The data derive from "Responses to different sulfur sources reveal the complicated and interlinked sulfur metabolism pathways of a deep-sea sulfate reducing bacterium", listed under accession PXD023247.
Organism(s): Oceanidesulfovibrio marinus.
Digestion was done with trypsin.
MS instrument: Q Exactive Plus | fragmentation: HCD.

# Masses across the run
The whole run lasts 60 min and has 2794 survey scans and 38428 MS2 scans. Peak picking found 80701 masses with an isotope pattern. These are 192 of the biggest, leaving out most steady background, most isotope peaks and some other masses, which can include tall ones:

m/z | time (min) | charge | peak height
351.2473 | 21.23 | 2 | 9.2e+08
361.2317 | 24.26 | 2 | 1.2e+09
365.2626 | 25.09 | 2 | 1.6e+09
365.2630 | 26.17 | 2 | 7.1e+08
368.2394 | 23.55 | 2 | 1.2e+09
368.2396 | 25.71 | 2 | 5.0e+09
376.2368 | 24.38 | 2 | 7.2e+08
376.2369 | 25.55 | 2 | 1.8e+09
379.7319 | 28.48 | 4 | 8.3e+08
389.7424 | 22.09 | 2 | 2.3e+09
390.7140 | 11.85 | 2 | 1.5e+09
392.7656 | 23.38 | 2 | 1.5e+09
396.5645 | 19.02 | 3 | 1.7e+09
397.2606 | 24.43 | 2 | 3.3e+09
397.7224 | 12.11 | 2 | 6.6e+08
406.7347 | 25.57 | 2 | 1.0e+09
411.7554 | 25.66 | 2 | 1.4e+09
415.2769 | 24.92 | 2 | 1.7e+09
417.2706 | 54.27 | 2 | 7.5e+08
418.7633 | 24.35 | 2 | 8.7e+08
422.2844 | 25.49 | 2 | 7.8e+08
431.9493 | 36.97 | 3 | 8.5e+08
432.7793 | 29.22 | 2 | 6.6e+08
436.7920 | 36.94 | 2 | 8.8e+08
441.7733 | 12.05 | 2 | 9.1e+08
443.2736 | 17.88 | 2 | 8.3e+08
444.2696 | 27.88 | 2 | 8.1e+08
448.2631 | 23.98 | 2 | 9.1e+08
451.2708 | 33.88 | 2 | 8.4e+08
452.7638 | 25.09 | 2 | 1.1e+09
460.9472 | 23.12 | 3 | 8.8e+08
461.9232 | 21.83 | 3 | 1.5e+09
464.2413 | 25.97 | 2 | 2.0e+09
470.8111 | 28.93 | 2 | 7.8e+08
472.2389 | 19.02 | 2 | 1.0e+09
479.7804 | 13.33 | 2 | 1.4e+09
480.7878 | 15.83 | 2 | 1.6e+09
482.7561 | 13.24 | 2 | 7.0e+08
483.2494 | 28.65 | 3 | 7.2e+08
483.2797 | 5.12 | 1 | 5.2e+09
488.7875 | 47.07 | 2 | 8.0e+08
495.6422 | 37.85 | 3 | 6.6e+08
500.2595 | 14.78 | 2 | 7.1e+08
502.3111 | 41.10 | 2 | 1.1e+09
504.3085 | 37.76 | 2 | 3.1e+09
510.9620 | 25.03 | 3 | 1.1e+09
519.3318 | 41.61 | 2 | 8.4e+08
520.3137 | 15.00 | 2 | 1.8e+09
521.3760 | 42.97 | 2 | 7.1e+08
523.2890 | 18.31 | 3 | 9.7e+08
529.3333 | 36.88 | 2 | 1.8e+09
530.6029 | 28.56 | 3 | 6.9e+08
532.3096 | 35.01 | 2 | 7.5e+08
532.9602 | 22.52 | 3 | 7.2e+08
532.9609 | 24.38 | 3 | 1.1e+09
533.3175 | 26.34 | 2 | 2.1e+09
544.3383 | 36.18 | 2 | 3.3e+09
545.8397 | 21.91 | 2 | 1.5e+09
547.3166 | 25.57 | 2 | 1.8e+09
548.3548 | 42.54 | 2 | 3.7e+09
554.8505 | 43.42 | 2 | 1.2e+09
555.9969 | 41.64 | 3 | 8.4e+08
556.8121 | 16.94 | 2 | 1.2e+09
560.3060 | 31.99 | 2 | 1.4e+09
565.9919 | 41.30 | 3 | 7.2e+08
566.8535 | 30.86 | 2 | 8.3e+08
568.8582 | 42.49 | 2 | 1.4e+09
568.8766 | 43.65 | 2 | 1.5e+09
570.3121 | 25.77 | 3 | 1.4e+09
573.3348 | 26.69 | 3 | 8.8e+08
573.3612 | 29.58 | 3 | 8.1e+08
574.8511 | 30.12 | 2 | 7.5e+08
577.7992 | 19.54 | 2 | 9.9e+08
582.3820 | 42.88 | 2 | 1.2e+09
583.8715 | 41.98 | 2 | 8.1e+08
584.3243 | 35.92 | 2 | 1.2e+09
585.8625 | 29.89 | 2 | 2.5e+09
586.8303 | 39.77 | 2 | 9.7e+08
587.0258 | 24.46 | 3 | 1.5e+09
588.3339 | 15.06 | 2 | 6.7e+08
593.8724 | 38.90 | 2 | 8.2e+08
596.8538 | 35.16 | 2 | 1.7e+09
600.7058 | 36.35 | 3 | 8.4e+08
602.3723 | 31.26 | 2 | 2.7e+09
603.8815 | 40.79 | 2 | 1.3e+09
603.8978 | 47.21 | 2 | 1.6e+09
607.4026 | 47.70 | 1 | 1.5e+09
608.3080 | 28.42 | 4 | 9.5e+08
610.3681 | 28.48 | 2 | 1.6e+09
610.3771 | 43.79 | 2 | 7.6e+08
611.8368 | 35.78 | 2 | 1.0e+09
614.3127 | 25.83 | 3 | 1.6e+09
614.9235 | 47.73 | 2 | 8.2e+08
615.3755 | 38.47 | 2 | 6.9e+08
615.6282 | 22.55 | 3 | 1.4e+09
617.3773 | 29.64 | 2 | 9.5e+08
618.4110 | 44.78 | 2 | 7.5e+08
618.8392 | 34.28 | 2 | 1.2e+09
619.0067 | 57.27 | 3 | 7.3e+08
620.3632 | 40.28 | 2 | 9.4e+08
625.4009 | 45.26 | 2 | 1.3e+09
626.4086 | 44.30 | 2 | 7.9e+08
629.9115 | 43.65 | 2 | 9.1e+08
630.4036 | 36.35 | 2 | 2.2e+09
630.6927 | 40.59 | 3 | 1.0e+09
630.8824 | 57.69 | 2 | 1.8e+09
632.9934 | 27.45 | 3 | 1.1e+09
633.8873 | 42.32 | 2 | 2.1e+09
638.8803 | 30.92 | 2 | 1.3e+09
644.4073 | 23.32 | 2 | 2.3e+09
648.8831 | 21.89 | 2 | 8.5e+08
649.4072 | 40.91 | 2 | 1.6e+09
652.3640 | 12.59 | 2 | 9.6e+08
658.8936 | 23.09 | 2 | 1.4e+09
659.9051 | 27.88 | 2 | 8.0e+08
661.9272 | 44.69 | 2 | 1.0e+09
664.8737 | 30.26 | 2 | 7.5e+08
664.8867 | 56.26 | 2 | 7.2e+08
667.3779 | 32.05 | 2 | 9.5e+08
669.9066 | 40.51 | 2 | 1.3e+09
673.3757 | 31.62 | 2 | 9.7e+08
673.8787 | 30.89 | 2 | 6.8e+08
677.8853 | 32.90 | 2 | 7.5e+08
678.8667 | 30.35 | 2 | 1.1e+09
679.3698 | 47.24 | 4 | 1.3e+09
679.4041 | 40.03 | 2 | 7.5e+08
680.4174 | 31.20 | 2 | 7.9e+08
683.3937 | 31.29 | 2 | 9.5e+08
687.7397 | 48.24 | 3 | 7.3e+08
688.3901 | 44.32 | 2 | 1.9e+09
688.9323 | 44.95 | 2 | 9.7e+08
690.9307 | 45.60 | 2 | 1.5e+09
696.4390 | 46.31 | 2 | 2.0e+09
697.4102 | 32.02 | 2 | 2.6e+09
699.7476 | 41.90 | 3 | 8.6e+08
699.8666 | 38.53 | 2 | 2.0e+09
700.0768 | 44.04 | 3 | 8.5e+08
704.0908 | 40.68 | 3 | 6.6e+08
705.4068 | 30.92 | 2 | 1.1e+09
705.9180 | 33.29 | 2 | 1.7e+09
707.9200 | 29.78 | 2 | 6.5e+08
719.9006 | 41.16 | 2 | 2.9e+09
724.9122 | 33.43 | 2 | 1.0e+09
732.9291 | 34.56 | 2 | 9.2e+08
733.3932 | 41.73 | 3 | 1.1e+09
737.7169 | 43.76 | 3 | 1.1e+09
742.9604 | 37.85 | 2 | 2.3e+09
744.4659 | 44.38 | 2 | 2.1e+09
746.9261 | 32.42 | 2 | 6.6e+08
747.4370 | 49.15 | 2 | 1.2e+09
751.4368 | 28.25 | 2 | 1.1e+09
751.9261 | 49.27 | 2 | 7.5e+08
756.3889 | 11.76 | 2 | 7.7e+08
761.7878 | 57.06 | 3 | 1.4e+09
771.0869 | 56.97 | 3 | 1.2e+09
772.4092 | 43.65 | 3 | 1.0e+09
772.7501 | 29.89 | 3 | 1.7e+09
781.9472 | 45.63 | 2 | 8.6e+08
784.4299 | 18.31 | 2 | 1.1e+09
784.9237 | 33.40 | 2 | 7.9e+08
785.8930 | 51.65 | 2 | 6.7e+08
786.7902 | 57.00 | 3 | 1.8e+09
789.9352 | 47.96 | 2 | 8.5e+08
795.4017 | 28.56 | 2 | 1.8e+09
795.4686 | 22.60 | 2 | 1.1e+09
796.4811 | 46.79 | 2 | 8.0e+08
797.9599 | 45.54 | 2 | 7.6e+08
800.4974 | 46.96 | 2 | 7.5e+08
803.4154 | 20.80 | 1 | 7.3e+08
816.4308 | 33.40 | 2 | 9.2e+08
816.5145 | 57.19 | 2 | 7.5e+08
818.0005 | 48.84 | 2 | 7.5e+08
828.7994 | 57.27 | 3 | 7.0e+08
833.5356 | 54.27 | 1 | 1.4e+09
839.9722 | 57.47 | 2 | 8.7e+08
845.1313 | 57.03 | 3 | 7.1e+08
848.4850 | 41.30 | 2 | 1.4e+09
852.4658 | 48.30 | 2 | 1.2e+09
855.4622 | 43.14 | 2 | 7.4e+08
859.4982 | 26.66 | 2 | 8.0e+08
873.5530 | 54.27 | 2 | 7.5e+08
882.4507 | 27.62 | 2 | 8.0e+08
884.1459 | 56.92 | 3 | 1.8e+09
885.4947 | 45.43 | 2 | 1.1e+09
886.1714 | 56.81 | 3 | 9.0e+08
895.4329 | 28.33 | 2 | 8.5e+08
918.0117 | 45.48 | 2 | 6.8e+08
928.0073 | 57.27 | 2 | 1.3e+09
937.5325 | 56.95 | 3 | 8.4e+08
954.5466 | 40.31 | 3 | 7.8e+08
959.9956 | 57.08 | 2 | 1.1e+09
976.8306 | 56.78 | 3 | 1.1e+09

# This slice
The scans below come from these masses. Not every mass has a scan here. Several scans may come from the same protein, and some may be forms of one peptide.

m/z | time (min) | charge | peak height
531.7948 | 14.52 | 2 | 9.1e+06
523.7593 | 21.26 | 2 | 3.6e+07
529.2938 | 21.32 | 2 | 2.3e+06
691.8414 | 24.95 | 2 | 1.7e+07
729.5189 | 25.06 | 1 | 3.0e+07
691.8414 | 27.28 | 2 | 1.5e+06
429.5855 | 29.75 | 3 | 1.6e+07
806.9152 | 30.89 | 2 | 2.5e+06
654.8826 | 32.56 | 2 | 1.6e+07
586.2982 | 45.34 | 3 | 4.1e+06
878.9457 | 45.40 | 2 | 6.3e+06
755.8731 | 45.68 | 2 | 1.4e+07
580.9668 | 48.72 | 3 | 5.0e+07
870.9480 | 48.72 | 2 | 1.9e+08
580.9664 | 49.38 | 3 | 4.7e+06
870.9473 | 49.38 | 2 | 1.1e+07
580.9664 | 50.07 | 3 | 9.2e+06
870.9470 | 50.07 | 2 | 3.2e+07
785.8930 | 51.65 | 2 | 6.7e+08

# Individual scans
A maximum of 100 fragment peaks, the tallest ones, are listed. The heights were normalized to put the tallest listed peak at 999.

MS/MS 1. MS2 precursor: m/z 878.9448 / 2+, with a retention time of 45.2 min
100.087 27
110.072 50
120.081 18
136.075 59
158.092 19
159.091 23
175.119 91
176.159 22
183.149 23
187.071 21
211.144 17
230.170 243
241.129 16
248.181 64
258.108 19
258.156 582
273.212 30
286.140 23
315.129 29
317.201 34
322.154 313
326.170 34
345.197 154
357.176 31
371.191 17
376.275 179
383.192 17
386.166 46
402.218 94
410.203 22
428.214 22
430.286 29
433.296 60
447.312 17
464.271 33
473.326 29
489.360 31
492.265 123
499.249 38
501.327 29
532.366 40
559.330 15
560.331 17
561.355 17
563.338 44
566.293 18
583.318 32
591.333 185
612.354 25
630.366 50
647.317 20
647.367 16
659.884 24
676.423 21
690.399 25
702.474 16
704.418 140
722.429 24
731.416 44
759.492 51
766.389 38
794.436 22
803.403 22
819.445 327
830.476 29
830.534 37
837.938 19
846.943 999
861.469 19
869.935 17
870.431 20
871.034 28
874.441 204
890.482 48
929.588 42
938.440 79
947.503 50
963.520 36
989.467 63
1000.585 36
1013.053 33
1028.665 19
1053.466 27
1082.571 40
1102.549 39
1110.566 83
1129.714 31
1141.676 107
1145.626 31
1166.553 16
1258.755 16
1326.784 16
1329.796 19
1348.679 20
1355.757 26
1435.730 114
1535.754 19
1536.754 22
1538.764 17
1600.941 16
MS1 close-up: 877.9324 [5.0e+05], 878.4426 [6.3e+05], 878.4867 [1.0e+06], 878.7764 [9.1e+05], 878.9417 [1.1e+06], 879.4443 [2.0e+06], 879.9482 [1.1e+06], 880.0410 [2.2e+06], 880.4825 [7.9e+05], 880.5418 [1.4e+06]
Peptide candidates:
* [TMT6plex]-DFVIN[Deamidated]AGYPLDM[Oxidation]R [99%]
Ions assigned: 120.081 immonium F, 136.075 immonium Y, 158.092 y1-NH3, 175.119 y1, 230.170 tag ion, 258.156 y2-CH4SO, 317.201 a1, 322.154 y2, 326.170 PLD internal, 345.197 b1, 357.176 IN[Deamidated]AG internal, 464.271 a2, 492.265 b2, 563.338 a3, 583.318 y5-CH4SO, 591.333 b3, 647.317 y5, 676.423 a4, 704.418 b4, 803.403 y7-CH4SO, 819.445 b5, 846.943 p-CH4SO(2+), 869.935 p-H2O(2+), 870.431 p-NH3(2+), 874.441 y8-CH4SO, 890.482 b6, 938.440 y8, 947.503 b7, 989.467 y9-CH4SO, 1053.466 y9, 1082.571 a8, 1102.549 y10-CH4SO, 1110.566 b8, 1166.553 y10, 1435.730 b11

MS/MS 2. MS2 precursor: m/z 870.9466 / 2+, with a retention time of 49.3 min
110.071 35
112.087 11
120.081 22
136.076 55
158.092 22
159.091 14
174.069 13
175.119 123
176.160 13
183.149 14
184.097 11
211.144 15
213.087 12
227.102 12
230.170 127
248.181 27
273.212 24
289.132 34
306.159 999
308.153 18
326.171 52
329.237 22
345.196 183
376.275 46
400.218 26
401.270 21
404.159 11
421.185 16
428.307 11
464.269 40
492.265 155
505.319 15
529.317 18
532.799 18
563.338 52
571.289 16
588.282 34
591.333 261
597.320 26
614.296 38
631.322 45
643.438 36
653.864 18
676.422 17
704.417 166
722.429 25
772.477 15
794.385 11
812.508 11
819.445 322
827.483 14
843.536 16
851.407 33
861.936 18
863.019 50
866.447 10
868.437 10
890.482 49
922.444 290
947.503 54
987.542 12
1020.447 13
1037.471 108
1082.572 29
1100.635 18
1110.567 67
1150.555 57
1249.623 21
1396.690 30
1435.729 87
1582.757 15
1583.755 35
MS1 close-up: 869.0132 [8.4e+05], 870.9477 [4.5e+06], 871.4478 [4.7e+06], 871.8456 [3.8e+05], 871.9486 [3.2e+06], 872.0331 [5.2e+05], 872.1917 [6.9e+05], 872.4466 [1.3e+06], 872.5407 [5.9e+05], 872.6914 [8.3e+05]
Against scan 1, this peptide measures about 16.00 Da lighter. Recurring here: scan 1's b3, b4, b5, b6, b7, b8, b11 and y1. Moved by the same mass: scan 1's y2 to 306.159, y5 to 631.322, y8 to 922.444, y9 to 1037.471, y10 to 1150.555.
Peptide candidates:
* [TMT6plex]-DFVIN[Deamidated]AGYPLDMR [99%]
Ions assigned: 112.087 immonium R-NH3, 120.081 immonium F, 136.076 immonium Y, 158.092 y1-NH3, 175.119 y1, 183.149 PL-CO internal, 211.144 PL internal, 230.170 tag ion, 289.132 y2-NH3, 306.159 y2, 326.171 PLD internal, 345.196 b1, 404.159 y3-NH3, 421.185 y3, 464.269 a2, 492.265 b2, 563.338 a3, 591.333 b3, 614.296 y5-NH3, 631.322 y5, 676.422 a4, 704.417 b4, 794.385 y6, 819.445 b5, 851.407 y7, 861.936 p-H2O(2+), 890.482 b6, 922.444 y8, 947.503 b7, 1020.447 y9-NH3, 1037.471 y9, 1082.572 a8, 1110.567 b8, 1150.555 y10, 1249.623 y11, 1396.690 y12, 1435.729 b11

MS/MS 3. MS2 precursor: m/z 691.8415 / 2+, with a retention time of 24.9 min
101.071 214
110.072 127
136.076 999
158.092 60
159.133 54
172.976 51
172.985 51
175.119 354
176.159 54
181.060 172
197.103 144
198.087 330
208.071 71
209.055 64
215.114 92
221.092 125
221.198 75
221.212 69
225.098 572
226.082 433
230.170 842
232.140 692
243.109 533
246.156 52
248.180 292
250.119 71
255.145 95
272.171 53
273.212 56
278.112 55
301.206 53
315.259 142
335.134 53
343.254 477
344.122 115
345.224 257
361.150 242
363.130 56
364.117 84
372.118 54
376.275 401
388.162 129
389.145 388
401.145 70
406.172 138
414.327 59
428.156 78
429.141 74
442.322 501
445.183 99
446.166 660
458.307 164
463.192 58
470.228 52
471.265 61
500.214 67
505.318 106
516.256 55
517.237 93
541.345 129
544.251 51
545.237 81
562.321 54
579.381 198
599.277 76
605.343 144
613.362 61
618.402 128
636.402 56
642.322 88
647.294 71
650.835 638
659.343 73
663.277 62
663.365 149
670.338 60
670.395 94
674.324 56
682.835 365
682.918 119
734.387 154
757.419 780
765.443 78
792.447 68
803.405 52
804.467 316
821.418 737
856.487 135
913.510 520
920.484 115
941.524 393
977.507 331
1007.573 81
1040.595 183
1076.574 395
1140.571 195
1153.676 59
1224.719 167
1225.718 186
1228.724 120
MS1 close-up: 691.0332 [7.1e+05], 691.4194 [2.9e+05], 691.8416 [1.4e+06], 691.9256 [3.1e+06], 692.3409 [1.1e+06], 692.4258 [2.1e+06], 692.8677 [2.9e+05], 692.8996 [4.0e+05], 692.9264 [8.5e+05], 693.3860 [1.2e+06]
Peptide candidates:
* QNYGVSEM[Oxidation]LIGR [99%]
Ions assigned: 101.071 a1, 136.076 immonium Y, 158.092 y1-NH3, 175.119 y1, 215.114 a2, 221.092 YG internal, 225.098 b2-H2O, 226.082 b2-NH3, 232.140 y2, 243.109 b2, 250.119 NY-CO internal, 278.112 NY internal, 335.134 NYG internal, 345.224 y3, 364.117 SEM[Oxidation] internal, 388.162 b3-H2O, 389.145 b3-NH3, 406.172 b3, 445.183 b4-H2O, 446.166 b4-NH3, 458.307 y4, 463.192 b4, 541.345 y5-CH4SO, 544.251 b5-H2O, 545.237 b5-NH3, 605.343 y5, 682.835 p-H2O(2+), 734.387 y6, 757.419 y7-CH4SO, 803.405 y7-H2O, 821.418 y7, 856.487 y8-CH4SO, 913.510 y9-CH4SO, 920.484 y8, 977.507 y9, 1076.574 y10-CH4SO, 1140.571 y10

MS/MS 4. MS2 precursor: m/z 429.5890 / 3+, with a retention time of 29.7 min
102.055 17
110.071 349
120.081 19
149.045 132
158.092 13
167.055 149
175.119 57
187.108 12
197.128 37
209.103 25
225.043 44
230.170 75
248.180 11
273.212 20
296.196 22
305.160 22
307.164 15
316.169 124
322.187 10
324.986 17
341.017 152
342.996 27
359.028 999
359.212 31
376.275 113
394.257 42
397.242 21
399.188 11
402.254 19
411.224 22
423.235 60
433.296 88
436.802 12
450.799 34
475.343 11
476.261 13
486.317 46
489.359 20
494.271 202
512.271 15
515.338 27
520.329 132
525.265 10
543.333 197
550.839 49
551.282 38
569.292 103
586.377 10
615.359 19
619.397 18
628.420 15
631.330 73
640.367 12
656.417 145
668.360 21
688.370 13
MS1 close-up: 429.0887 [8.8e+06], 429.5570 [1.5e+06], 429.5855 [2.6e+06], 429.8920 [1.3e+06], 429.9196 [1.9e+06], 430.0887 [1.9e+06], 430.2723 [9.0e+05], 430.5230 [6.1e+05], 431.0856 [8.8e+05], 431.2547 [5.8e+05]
Peptide candidates:
* [TMT6plex]-EALLHATFR [90%]
Ions assigned: 102.055 immonium E, 110.071 immonium H, 120.081 immonium F, 158.092 y1-NH3, 175.119 y1, 230.170 tag ion, 305.160 y2-NH3, 307.164 y5-H2O(2+), 316.169 y5(2+), 322.187 y2, 359.212 b1, 397.242 b5(2+), 402.254 a2, 423.235 y3, 476.261 y4-H2O, 494.271 y4, 515.338 a3, 543.333 b3, 628.420 a4, 631.330 y5, 656.417 b4

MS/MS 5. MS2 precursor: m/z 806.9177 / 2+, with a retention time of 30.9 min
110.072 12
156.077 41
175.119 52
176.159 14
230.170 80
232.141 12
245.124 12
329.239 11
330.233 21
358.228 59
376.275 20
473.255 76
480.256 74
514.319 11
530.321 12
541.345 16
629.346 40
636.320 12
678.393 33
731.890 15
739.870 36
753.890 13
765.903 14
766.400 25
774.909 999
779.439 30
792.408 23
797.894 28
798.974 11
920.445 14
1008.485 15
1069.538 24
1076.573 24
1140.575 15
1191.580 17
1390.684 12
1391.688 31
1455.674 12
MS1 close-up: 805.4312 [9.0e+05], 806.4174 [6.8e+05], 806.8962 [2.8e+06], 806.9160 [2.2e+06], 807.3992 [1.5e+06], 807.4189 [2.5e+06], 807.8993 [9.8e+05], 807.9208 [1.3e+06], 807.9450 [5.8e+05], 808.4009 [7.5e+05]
Compared with scan 3, the neutral mass is about 230.15 Da heavier. The peaks in common include that scan's y1, y2 and y10. Moved by the same mass: that scan's b2 to 473.255, b3 to 636.320.
Peptide candidates:
* [TMT6plex]-QN[Deamidated]YGVSEM[Oxidation]LIGR [98%]
Ions assigned: 175.119 y1, 230.170 tag ion, 232.141 y2, 330.233 a1, 358.228 b1, 473.255 b2, 480.256 y9-H2O(2+), 541.345 y5-CH4SO, 636.320 b3, 792.408 b5, 1008.485 b7, 1076.573 y10-CH4SO, 1140.575 y10

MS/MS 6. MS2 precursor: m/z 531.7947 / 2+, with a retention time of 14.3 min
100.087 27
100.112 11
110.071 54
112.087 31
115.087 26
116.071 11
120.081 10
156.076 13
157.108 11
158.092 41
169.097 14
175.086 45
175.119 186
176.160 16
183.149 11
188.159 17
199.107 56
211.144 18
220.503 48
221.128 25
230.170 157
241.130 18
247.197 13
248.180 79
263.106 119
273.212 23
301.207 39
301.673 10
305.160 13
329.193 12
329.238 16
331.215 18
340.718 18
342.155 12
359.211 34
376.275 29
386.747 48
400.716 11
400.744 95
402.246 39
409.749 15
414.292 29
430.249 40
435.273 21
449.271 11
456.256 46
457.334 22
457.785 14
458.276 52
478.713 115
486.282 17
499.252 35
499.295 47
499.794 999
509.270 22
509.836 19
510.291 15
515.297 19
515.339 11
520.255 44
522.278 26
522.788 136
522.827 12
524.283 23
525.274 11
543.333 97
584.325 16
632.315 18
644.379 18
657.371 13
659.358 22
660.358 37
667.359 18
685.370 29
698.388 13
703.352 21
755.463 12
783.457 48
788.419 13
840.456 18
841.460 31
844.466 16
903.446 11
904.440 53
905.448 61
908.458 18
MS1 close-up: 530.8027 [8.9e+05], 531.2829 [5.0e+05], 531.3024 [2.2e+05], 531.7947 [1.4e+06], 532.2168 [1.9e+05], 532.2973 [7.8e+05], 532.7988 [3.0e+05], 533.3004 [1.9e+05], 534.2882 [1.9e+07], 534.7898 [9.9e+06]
Peptide candidates:
* [TMT6plex]-ALETRPM[Oxidation] [95%]
Ions assigned: 112.087 immonium R-NH3, 199.107 y2-CH4SO, 230.170 tag ion, 263.106 y2, 273.212 a1, 301.207 b1, 400.744 b5(2+), 414.292 b2, 449.271 b6(2+), 456.256 y4-CH4SO, 499.794 p-CH4SO(2+), 515.339 a3, 520.255 y4, 522.788 p-H2O(2+), 543.333 b3, 644.379 b4, 783.457 b5-NH3

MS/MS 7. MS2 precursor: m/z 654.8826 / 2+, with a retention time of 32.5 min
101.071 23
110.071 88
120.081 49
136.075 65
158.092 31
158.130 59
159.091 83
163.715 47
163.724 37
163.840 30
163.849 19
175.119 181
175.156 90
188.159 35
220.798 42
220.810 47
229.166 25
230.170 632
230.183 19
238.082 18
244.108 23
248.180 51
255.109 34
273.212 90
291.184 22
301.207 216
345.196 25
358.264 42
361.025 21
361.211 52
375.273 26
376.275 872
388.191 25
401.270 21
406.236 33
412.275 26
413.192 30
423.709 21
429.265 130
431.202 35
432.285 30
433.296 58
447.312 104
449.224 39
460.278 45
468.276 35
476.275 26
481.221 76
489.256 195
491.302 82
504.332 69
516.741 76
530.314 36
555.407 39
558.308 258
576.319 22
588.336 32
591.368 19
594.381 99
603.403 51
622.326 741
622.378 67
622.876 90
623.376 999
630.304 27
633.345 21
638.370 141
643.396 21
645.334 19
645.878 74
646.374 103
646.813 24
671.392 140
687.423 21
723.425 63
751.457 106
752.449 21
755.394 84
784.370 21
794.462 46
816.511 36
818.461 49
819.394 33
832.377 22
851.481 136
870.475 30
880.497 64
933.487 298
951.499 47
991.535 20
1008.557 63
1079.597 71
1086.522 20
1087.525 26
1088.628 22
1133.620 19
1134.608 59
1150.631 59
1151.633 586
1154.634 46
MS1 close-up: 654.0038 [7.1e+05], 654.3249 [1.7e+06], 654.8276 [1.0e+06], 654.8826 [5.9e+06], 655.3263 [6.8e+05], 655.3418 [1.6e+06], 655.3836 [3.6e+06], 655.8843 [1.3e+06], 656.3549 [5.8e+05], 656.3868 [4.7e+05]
Peptide candidates:
* [TMT6plex]-AQEIFDK[TMT6plex] [99%]
Ions assigned: 101.071 immonium Q, 120.081 immonium F, 230.170 tag ion, 273.212 a1, 301.207 b1, 358.264 y1-H2O, 376.275 y1, 401.270 a2, 429.265 b2, 491.302 y2, 530.314 a3, 558.308 b3, 638.370 y3, 643.396 a4, 645.878 p-H2O(2+), 646.374 p-NH3(2+), 671.392 b4, 751.457 y4, 818.461 b5, 880.497 y5, 933.487 b6, 991.535 y6-NH3, 1008.557 y6

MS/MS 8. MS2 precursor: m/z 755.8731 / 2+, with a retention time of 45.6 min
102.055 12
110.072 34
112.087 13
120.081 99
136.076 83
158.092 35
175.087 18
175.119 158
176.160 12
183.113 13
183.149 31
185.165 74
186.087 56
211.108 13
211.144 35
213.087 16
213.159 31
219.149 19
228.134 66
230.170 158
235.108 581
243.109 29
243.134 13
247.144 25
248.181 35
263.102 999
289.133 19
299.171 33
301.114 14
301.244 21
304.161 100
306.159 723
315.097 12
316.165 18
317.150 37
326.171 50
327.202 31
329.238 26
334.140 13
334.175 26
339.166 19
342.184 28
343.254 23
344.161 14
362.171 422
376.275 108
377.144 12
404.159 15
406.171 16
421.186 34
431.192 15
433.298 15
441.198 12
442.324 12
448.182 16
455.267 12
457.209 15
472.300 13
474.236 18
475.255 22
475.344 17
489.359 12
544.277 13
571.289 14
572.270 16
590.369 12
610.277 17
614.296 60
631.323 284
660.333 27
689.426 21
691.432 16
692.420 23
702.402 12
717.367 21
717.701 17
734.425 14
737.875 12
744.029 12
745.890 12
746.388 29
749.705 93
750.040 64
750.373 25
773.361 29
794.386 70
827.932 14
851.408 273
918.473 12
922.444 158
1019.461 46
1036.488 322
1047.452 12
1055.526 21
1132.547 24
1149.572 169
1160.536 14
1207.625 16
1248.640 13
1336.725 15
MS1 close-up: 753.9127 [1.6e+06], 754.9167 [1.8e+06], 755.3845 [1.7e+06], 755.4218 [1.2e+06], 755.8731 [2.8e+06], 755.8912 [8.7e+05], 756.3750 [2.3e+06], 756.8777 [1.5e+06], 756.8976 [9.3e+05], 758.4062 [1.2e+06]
Against scan 2, the neutral mass is about 230.15 Da lighter. The peaks in common include scan 2's y1, y2, y3, y5, y6, y7 and y8. Moved by the same mass: scan 2's b6 to 660.333.
Peptide candidates:
* DFVINAGYPLDMR [99%]
Ions assigned: 112.087 immonium R-NH3, 120.081 immonium F, 136.076 immonium Y, 158.092 y1-NH3, 175.119 y1, 183.149 PL-CO internal, 185.165 VI-CO internal, 186.087 NA internal, 211.144 PL internal, 213.159 VI internal, 219.149 FV-CO internal, 228.134 IN internal, 235.108 a2, 243.109 NAG internal, 247.144 FV internal, 263.102 b2, 289.133 y2-NH3, 299.171 INA internal, 306.159 y2, 326.171 PLD internal, 327.202 VIN internal, 334.175 a3, 344.161 b3-H2O, 362.171 b3, 404.159 y3-NH3, 406.171 NAGY internal, 421.186 y3, 457.209 PLDM internal, 475.255 b4, 571.289 b5-H2O, 572.270 b5-NH3, 614.296 y5-NH3, 631.323 y5, 660.333 b6, 794.386 y6, 851.408 y7, 922.444 y8, 1019.461 y9-NH3, 1036.488 y9, 1132.547 y10-NH3, 1149.572 y10, 1248.640 y11

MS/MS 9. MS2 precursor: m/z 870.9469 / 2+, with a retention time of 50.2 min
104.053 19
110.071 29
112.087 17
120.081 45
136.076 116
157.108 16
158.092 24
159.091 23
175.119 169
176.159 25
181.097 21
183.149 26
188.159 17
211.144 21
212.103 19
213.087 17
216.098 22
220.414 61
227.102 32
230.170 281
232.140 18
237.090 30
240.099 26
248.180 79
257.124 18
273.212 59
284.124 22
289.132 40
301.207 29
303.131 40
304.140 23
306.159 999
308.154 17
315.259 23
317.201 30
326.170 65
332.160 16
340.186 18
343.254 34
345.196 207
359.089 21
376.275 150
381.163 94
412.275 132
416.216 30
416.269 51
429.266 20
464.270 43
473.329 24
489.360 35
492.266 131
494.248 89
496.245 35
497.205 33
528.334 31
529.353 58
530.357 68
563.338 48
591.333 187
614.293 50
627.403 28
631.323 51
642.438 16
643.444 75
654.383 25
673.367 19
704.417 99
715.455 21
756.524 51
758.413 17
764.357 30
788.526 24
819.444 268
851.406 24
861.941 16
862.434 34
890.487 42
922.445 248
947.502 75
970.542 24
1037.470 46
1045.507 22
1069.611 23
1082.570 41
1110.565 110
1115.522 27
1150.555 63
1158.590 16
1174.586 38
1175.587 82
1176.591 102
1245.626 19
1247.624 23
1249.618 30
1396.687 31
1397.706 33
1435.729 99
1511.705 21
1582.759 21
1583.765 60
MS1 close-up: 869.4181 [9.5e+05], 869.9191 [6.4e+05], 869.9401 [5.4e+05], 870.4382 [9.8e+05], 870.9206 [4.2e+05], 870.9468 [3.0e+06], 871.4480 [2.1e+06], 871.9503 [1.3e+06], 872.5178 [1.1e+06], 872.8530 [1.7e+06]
Same precursor as scan 2. The peaks in common include scan 2's y2, y5, y7, y8, y9, y10, y11 and y12.
Peptide candidates:
* [TMT6plex]-DFVIN[Deamidated]AGYPLDMR [99%]
Ions assigned: 104.053 immonium M, 112.087 immonium R-NH3, 120.081 immonium F, 136.076 immonium Y, 157.108 y1-H2O, 158.092 y1-NH3, 175.119 y1, 183.149 PL-CO internal, 211.144 PL internal, 230.170 tag ion, 289.132 y2-NH3, 306.159 y2, 317.201 a1, 326.170 PLD internal, 345.196 b1, 464.270 a2, 492.266 b2, 563.338 a3, 591.333 b3, 614.293 y5-NH3, 631.323 y5, 704.417 b4, 819.444 b5, 851.406 y7, 861.941 p-H2O(2+), 862.434 p-NH3(2+), 890.487 b6, 922.445 y8, 947.502 b7, 1037.470 y9, 1082.570 a8, 1110.565 b8, 1150.555 y10, 1249.618 y11, 1396.687 y12, 1435.729 b11

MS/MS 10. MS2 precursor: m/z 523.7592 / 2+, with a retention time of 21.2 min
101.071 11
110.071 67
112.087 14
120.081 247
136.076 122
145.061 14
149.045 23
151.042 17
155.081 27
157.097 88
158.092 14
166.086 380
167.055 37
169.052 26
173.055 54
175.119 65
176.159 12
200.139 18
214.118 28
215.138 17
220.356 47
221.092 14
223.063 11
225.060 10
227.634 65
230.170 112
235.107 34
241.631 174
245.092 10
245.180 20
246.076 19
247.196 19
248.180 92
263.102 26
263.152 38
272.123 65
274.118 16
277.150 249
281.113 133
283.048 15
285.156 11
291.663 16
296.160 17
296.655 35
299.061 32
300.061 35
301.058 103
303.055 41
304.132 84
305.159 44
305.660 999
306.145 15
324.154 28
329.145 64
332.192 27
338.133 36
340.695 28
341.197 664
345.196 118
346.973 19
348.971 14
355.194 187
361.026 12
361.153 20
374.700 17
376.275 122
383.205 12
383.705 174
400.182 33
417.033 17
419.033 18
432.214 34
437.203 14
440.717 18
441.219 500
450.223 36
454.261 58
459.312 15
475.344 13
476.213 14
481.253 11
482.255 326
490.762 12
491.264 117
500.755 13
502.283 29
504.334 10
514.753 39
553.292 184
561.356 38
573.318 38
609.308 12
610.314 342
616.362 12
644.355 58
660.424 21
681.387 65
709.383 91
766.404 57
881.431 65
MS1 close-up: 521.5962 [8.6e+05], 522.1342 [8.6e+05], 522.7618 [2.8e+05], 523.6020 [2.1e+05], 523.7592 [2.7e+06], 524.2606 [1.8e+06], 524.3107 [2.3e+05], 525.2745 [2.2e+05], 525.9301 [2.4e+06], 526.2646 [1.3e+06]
Peptide candidates:
* [TMT6plex]-DHAGVGDF [99%]
Ions assigned: 110.071 immonium H, 120.081 immonium F, 145.061 GD-CO internal, 157.097 GV internal, 166.086 y1, 173.055 GD internal, 214.118 GVG internal, 230.170 tag ion, 263.102 y2-H2O, 272.123 VGD internal, 281.113 y2, 285.156 AGVG internal, 296.655 b4-H2O(2+), 305.660 b4(2+), 329.145 GVGD internal, 338.133 y3, 345.196 b1, 355.194 b5(2+), 374.700 b6-H2O(2+), 383.705 b6(2+), 432.214 b7-H2O(2+), 437.203 y4, 441.219 b7(2+), 454.261 a2, 476.213 y5-H2O, 482.255 b2, 514.753 p-H2O(2+), 553.292 b3, 610.314 b4, 681.387 a5, 709.383 b5, 766.404 b6, 881.431 b7

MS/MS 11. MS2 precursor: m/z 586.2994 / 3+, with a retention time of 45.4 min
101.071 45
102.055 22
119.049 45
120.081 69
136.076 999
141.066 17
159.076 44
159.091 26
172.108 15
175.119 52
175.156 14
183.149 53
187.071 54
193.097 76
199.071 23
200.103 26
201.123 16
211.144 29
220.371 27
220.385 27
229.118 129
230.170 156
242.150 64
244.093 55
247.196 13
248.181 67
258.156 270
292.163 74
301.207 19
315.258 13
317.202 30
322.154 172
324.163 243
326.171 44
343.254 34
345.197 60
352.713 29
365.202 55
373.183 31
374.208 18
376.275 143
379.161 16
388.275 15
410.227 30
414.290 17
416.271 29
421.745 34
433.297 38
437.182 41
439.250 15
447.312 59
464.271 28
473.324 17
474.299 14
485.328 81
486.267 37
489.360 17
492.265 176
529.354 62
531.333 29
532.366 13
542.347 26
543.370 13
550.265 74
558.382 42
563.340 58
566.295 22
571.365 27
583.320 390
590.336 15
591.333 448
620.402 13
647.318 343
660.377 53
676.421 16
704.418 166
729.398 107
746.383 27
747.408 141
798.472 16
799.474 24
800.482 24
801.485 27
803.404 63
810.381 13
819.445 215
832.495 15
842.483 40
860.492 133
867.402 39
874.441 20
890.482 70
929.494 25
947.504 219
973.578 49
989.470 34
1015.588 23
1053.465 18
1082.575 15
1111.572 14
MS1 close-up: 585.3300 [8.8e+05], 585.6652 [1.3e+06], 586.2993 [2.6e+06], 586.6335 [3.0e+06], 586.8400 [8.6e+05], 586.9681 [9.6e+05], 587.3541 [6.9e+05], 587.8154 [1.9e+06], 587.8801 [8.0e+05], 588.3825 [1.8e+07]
Same neutral mass as scan 1, at another charge and at about the same time. Recurring here: that scan's b4, b5, b6, b7, y1, y2, y5 and y9.
Peptide candidates:
* [TMT6plex]-DFVIN[Deamidated]AGYPLDM[Oxidation]R [99%]
Ions assigned: 120.081 immonium F, 136.076 immonium Y, 159.076 N[Deamidated]A-CO internal, 175.119 y1, 183.149 PL-CO internal, 187.071 N[Deamidated]A internal, 201.123 IN[Deamidated]-CO internal, 211.144 PL internal, 229.118 IN[Deamidated] internal, 230.170 tag ion, 244.093 N[Deamidated]AG internal, 258.156 y2-CH4SO, 292.163 y5-CH4SO(2+), 317.202 a1, 322.154 y2, 324.163 y5(2+), 326.171 PLD internal, 345.197 b1, 373.183 y3-CH4SO, 374.208 YPL internal, 437.182 y3, 464.271 a2, 486.267 y4-CH4SO, 492.265 b2, 550.265 y4, 563.340 a3, 583.320 y5-CH4SO, 591.333 b3, 647.318 y5, 676.421 a4, 704.418 b4, 746.383 y6-CH4SO, 803.404 y7-CH4SO, 810.381 y6, 819.445 b5, 867.402 y7, 874.441 y8-CH4SO, 890.482 b6, 929.494 b7-H2O, 947.504 b7, 989.470 y9-CH4SO, 1053.465 y9

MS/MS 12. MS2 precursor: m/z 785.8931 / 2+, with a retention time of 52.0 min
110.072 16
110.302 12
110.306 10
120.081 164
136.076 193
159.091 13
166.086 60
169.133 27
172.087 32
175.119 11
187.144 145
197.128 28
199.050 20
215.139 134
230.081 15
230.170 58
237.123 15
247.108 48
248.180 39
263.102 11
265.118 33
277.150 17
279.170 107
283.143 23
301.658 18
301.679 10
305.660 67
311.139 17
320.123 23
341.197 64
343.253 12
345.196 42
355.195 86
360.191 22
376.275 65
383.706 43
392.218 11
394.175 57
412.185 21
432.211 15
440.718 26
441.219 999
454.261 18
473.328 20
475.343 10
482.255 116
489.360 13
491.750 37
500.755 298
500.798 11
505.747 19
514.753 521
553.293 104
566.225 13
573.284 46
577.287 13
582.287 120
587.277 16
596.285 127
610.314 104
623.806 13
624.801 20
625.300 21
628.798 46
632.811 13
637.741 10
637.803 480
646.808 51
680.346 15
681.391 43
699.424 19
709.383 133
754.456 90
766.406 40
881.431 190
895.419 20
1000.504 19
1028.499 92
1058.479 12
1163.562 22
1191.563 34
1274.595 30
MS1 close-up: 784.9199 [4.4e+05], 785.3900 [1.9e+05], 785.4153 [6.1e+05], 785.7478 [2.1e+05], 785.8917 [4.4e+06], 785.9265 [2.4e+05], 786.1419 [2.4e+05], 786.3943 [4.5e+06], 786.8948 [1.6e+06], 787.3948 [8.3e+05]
Compared with scan 10, this peptide measures about 524.27 Da heavier. Shared peaks include scan 10's b3, b4, b5, b6, b6(2+), b7, b7(2+) and y1.
Peptide candidates:
* [TMT6plex]-DHAGVGDFYTLF [99%]
Ions assigned: 110.072 immonium H, 120.081 immonium F, 136.076 immonium Y, 166.086 y1, 187.144 TL-CO internal, 197.128 TL-H2O internal, 215.139 TL internal, 230.170 tag ion, 237.123 YT-CO internal, 247.108 YT-H2O internal, 263.102 DF internal, 265.118 YT internal, 279.170 y2, 283.143 FY-CO internal, 311.139 FY internal, 320.123 GDF internal, 345.196 b1, 383.706 b6(2+), 394.175 FYT-H2O internal, 412.185 FYT internal, 432.211 b7-H2O(2+), 441.219 b7(2+), 454.261 a2, 482.255 b2, 505.747 b8-H2O(2+), 514.753 b8(2+), 553.293 b3, 587.277 b9-H2O(2+), 596.285 b9(2+), 610.314 b4, 637.803 b10-H2O(2+), 646.808 b10(2+), 681.391 a5, 709.383 b5, 766.406 b6, 881.431 b7, 1000.504 a8, 1028.499 b8, 1163.562 a9, 1191.563 b9, 1274.595 b10-H2O

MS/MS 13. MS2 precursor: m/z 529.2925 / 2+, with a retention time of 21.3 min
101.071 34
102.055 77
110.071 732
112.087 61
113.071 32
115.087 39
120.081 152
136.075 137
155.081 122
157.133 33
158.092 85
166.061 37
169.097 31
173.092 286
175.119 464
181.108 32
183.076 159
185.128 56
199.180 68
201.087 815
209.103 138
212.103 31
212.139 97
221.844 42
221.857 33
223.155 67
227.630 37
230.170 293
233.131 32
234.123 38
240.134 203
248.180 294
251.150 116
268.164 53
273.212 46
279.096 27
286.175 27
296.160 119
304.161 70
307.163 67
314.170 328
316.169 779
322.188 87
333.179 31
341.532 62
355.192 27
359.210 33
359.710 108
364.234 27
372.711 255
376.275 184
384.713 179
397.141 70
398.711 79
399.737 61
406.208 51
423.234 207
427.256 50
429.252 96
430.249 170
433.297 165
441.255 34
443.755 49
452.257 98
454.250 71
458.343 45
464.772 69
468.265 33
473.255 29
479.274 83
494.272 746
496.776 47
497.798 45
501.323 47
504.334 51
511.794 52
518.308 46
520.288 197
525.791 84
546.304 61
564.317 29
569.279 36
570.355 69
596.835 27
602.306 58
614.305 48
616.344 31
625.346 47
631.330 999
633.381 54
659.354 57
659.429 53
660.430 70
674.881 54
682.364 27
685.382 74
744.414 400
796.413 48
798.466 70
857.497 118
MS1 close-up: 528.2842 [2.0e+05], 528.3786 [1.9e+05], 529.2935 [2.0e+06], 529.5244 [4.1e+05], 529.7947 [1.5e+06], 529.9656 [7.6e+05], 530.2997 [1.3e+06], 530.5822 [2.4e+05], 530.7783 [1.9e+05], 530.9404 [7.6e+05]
Relative to scan 4, this peptide measures about 229.17 Da lighter. The peaks in common include that scan's y1, y2, y3, y4, y5 and y5(2+).
Peptide candidates:
* EALLHATFR [99%]
Ions assigned: 102.055 a1, 110.071 immonium H, 112.087 immonium R-NH3, 120.081 immonium F, 157.133 AL-CO internal, 158.092 y1-NH3, 173.092 a2, 175.119 y1, 181.108 HA-CO internal, 183.076 b2-H2O, 185.128 AL internal, 201.087 b2, 209.103 HA internal, 223.155 LH-CO internal, 251.150 LH internal, 286.175 a3, 296.160 b3-H2O, 307.163 y5-H2O(2+), 314.170 b3, 316.169 y5(2+), 322.188 y2, 364.234 LLH internal, 372.711 y6(2+), 406.208 y3-NH3, 423.234 y3, 427.256 b4, 429.252 y7(2+), 464.772 y8(2+), 494.272 y4, 520.288 p-H2O(2+), 546.304 b5-H2O, 564.317 b5, 614.305 y5-NH3, 631.330 y5, 744.414 y6, 857.497 y7

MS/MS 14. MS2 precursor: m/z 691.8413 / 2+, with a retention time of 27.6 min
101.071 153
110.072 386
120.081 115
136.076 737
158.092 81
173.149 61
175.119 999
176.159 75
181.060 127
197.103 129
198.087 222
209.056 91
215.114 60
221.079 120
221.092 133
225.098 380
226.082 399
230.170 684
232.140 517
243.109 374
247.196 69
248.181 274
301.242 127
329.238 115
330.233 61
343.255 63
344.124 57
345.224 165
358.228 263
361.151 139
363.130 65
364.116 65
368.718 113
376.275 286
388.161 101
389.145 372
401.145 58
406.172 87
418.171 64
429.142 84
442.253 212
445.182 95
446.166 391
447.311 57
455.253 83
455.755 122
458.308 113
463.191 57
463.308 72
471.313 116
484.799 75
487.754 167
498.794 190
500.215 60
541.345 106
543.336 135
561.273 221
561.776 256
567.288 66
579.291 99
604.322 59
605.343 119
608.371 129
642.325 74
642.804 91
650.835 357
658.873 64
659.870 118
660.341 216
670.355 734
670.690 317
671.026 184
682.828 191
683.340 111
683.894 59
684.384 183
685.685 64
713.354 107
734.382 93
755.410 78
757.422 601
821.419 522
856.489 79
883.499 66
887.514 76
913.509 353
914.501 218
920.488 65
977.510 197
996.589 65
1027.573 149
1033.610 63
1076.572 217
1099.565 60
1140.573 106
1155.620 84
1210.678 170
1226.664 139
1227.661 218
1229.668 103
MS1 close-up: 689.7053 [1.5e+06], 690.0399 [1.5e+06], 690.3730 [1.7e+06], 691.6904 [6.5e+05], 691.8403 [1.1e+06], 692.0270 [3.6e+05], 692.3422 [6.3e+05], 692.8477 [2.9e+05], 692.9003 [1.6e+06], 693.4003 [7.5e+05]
The same precursor as scan 3, but 3 min later. Shared peaks include that scan's y3, y4, y5, y6, y7, y8, y9 and y10.
Peptide candidates:
* QNYGVSEM[Oxidation]LIGR [99%]
Ions assigned: 101.071 a1, 136.076 immonium Y, 158.092 y1-NH3, 175.119 y1, 215.114 a2, 225.098 b2-H2O, 226.082 b2-NH3, 232.140 y2, 243.109 b2, 345.224 y3, 364.116 SEM[Oxidation] internal, 388.161 b3-H2O, 389.145 b3-NH3, 406.172 b3, 445.182 b4-H2O, 446.166 b4-NH3, 458.308 y4, 463.191 b4, 541.345 y5-CH4SO, 605.343 y5, 734.382 y6, 757.422 y7-CH4SO, 821.419 y7, 856.489 y8-CH4SO, 913.509 y9-CH4SO, 920.488 y8, 977.510 y9, 1076.572 y10-CH4SO, 1140.573 y10

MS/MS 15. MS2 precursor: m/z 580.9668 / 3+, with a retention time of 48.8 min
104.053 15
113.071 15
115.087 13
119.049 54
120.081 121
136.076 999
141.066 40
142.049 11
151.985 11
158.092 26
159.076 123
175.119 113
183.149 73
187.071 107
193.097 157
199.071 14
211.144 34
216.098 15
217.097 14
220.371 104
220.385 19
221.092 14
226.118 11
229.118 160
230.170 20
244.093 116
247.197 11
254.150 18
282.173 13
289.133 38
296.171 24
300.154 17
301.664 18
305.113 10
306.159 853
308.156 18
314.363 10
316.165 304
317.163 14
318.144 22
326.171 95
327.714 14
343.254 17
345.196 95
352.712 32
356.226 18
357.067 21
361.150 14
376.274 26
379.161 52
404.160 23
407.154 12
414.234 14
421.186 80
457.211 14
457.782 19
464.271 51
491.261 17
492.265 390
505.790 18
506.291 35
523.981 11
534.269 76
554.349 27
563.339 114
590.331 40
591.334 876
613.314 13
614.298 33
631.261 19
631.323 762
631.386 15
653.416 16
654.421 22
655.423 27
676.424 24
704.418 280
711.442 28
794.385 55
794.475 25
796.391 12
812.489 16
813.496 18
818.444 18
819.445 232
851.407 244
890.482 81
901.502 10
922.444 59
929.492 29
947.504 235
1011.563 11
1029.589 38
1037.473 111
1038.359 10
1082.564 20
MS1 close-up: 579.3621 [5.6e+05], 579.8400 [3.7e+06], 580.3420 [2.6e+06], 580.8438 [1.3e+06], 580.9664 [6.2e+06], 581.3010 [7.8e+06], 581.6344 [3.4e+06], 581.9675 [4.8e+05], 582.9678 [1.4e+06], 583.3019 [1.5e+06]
The same neutral mass as scan 2, in a different charge state and at about the same time. Recurring here: scan 2's y1, y2, y3, y5, y6, y7, y8 and y9.
Peptide candidates:
* [TMT6plex]-DFVIN[Deamidated]AGYPLDMR [99%]
Ions assigned: 104.053 immonium M, 120.081 immonium F, 136.076 immonium Y, 158.092 y1-NH3, 159.076 N[Deamidated]A-CO internal, 175.119 y1, 183.149 PL-CO internal, 187.071 N[Deamidated]A internal, 193.097 GY-CO internal, 211.144 PL internal, 221.092 GY internal, 229.118 IN[Deamidated] internal, 230.170 tag ion, 244.093 N[Deamidated]AG internal, 289.133 y2-NH3, 300.154 IN[Deamidated]A internal, 306.159 y2, 316.165 y5(2+), 318.144 GYP internal, 326.171 PLD internal, 345.196 b1, 404.160 y3-NH3, 407.154 N[Deamidated]AGY internal, 421.186 y3, 457.211 PLDM internal, 464.271 a2, 492.265 b2, 534.269 y4, 563.339 a3, 591.334 b3, 613.314 y5-H2O, 614.298 y5-NH3, 631.323 y5, 676.424 a4, 704.418 b4, 794.385 y6, 819.445 b5, 851.407 y7, 890.482 b6, 922.444 y8, 929.492 b7-H2O, 947.504 b7, 1037.473 y9

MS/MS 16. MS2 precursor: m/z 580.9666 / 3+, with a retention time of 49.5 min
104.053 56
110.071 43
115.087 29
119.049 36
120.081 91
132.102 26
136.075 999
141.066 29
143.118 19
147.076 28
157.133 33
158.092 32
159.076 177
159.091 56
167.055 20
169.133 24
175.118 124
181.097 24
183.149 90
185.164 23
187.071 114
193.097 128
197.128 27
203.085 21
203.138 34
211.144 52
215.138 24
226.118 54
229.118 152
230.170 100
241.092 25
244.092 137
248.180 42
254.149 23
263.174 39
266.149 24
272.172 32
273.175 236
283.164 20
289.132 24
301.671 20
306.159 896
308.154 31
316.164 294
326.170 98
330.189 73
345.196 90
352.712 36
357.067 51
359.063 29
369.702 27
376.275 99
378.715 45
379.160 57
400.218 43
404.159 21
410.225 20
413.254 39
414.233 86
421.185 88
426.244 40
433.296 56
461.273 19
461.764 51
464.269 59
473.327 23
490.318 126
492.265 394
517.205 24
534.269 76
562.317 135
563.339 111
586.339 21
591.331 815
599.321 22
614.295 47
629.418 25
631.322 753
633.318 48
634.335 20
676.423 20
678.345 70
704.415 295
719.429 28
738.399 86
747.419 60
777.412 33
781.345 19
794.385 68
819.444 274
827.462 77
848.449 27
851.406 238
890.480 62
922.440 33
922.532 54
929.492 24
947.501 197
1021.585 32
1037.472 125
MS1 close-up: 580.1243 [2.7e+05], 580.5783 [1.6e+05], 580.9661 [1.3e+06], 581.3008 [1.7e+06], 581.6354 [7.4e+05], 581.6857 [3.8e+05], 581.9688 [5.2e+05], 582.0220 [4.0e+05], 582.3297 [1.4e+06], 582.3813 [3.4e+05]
Same precursor as scan 15. The peaks in common include scan 15's y3, y4, y5, y5(2+), y6, y7, y8 and y9.
Peptide candidates:
* [TMT6plex]-DFVIN[Deamidated]AGYPLDMR [99%]
Ions assigned: 104.053 immonium M, 120.081 immonium F, 136.075 immonium Y, 158.092 y1-NH3, 159.076 N[Deamidated]A-CO internal, 175.118 y1, 183.149 PL-CO internal, 187.071 N[Deamidated]A internal, 211.144 PL internal, 229.118 IN[Deamidated] internal, 230.170 tag ion, 244.092 N[Deamidated]AG internal, 289.132 y2-NH3, 306.159 y2, 316.164 y5(2+), 326.170 PLD internal, 345.196 b1, 404.159 y3-NH3, 421.185 y3, 464.269 a2, 492.265 b2, 534.269 y4, 563.339 a3, 591.331 b3, 614.295 y5-NH3, 631.322 y5, 676.423 a4, 704.415 b4, 794.385 y6, 819.444 b5, 851.406 y7, 890.480 b6, 922.440 y8, 929.492 b7-H2O, 947.501 b7, 1037.472 y9

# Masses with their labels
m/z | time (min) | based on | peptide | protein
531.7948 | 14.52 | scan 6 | [TMT6plex]-ALETRPM[Oxidation] | sat
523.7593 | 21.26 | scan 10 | [TMT6plex]-DHAGVGDF | sat
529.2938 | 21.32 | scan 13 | EALLHATFR | sat
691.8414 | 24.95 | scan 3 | QNYGVSEM[Oxidation]LIGR | sat
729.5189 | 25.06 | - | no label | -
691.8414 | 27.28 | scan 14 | QNYGVSEM[Oxidation]LIGR | sat
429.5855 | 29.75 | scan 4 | [TMT6plex]-EALLHATFR | sat
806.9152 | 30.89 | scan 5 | [TMT6plex]-QN[Deamidated]YGVSEM[Oxidation]LIGR | sat
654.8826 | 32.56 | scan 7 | [TMT6plex]-AQEIFDK[TMT6plex] | sat
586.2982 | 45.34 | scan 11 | [TMT6plex]-DFVIN[Deamidated]AGYPLDM[Oxidation]R | sat
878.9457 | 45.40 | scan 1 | [TMT6plex]-DFVIN[Deamidated]AGYPLDM[Oxidation]R | sat
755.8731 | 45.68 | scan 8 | DFVINAGYPLDMR | sat
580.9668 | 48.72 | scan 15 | [TMT6plex]-DFVIN[Deamidated]AGYPLDMR | sat
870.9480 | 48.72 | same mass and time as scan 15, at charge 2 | [TMT6plex]-DFVIN[Deamidated]AGYPLDMR | sat
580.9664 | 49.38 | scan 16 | [TMT6plex]-DFVIN[Deamidated]AGYPLDMR | sat
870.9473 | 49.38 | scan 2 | [TMT6plex]-DFVIN[Deamidated]AGYPLDMR | sat
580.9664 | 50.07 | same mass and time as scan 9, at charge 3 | [TMT6plex]-DFVIN[Deamidated]AGYPLDMR | sat
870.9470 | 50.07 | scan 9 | [TMT6plex]-DFVIN[Deamidated]AGYPLDMR | sat
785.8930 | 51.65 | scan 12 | [TMT6plex]-DHAGVGDFYTLF | sat

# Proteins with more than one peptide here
- Scans 1, 2, 3, 4, 5, 6, 7, 8, 9, 10, 11, 12, 13, 14, 15 and 16: 7 peptides of sulfate adenylyltransferase (sat, A0A6P1ZKR7). These scans cover residues 265-277, 283-315, 317-323 and 339-345 of its 428 residues.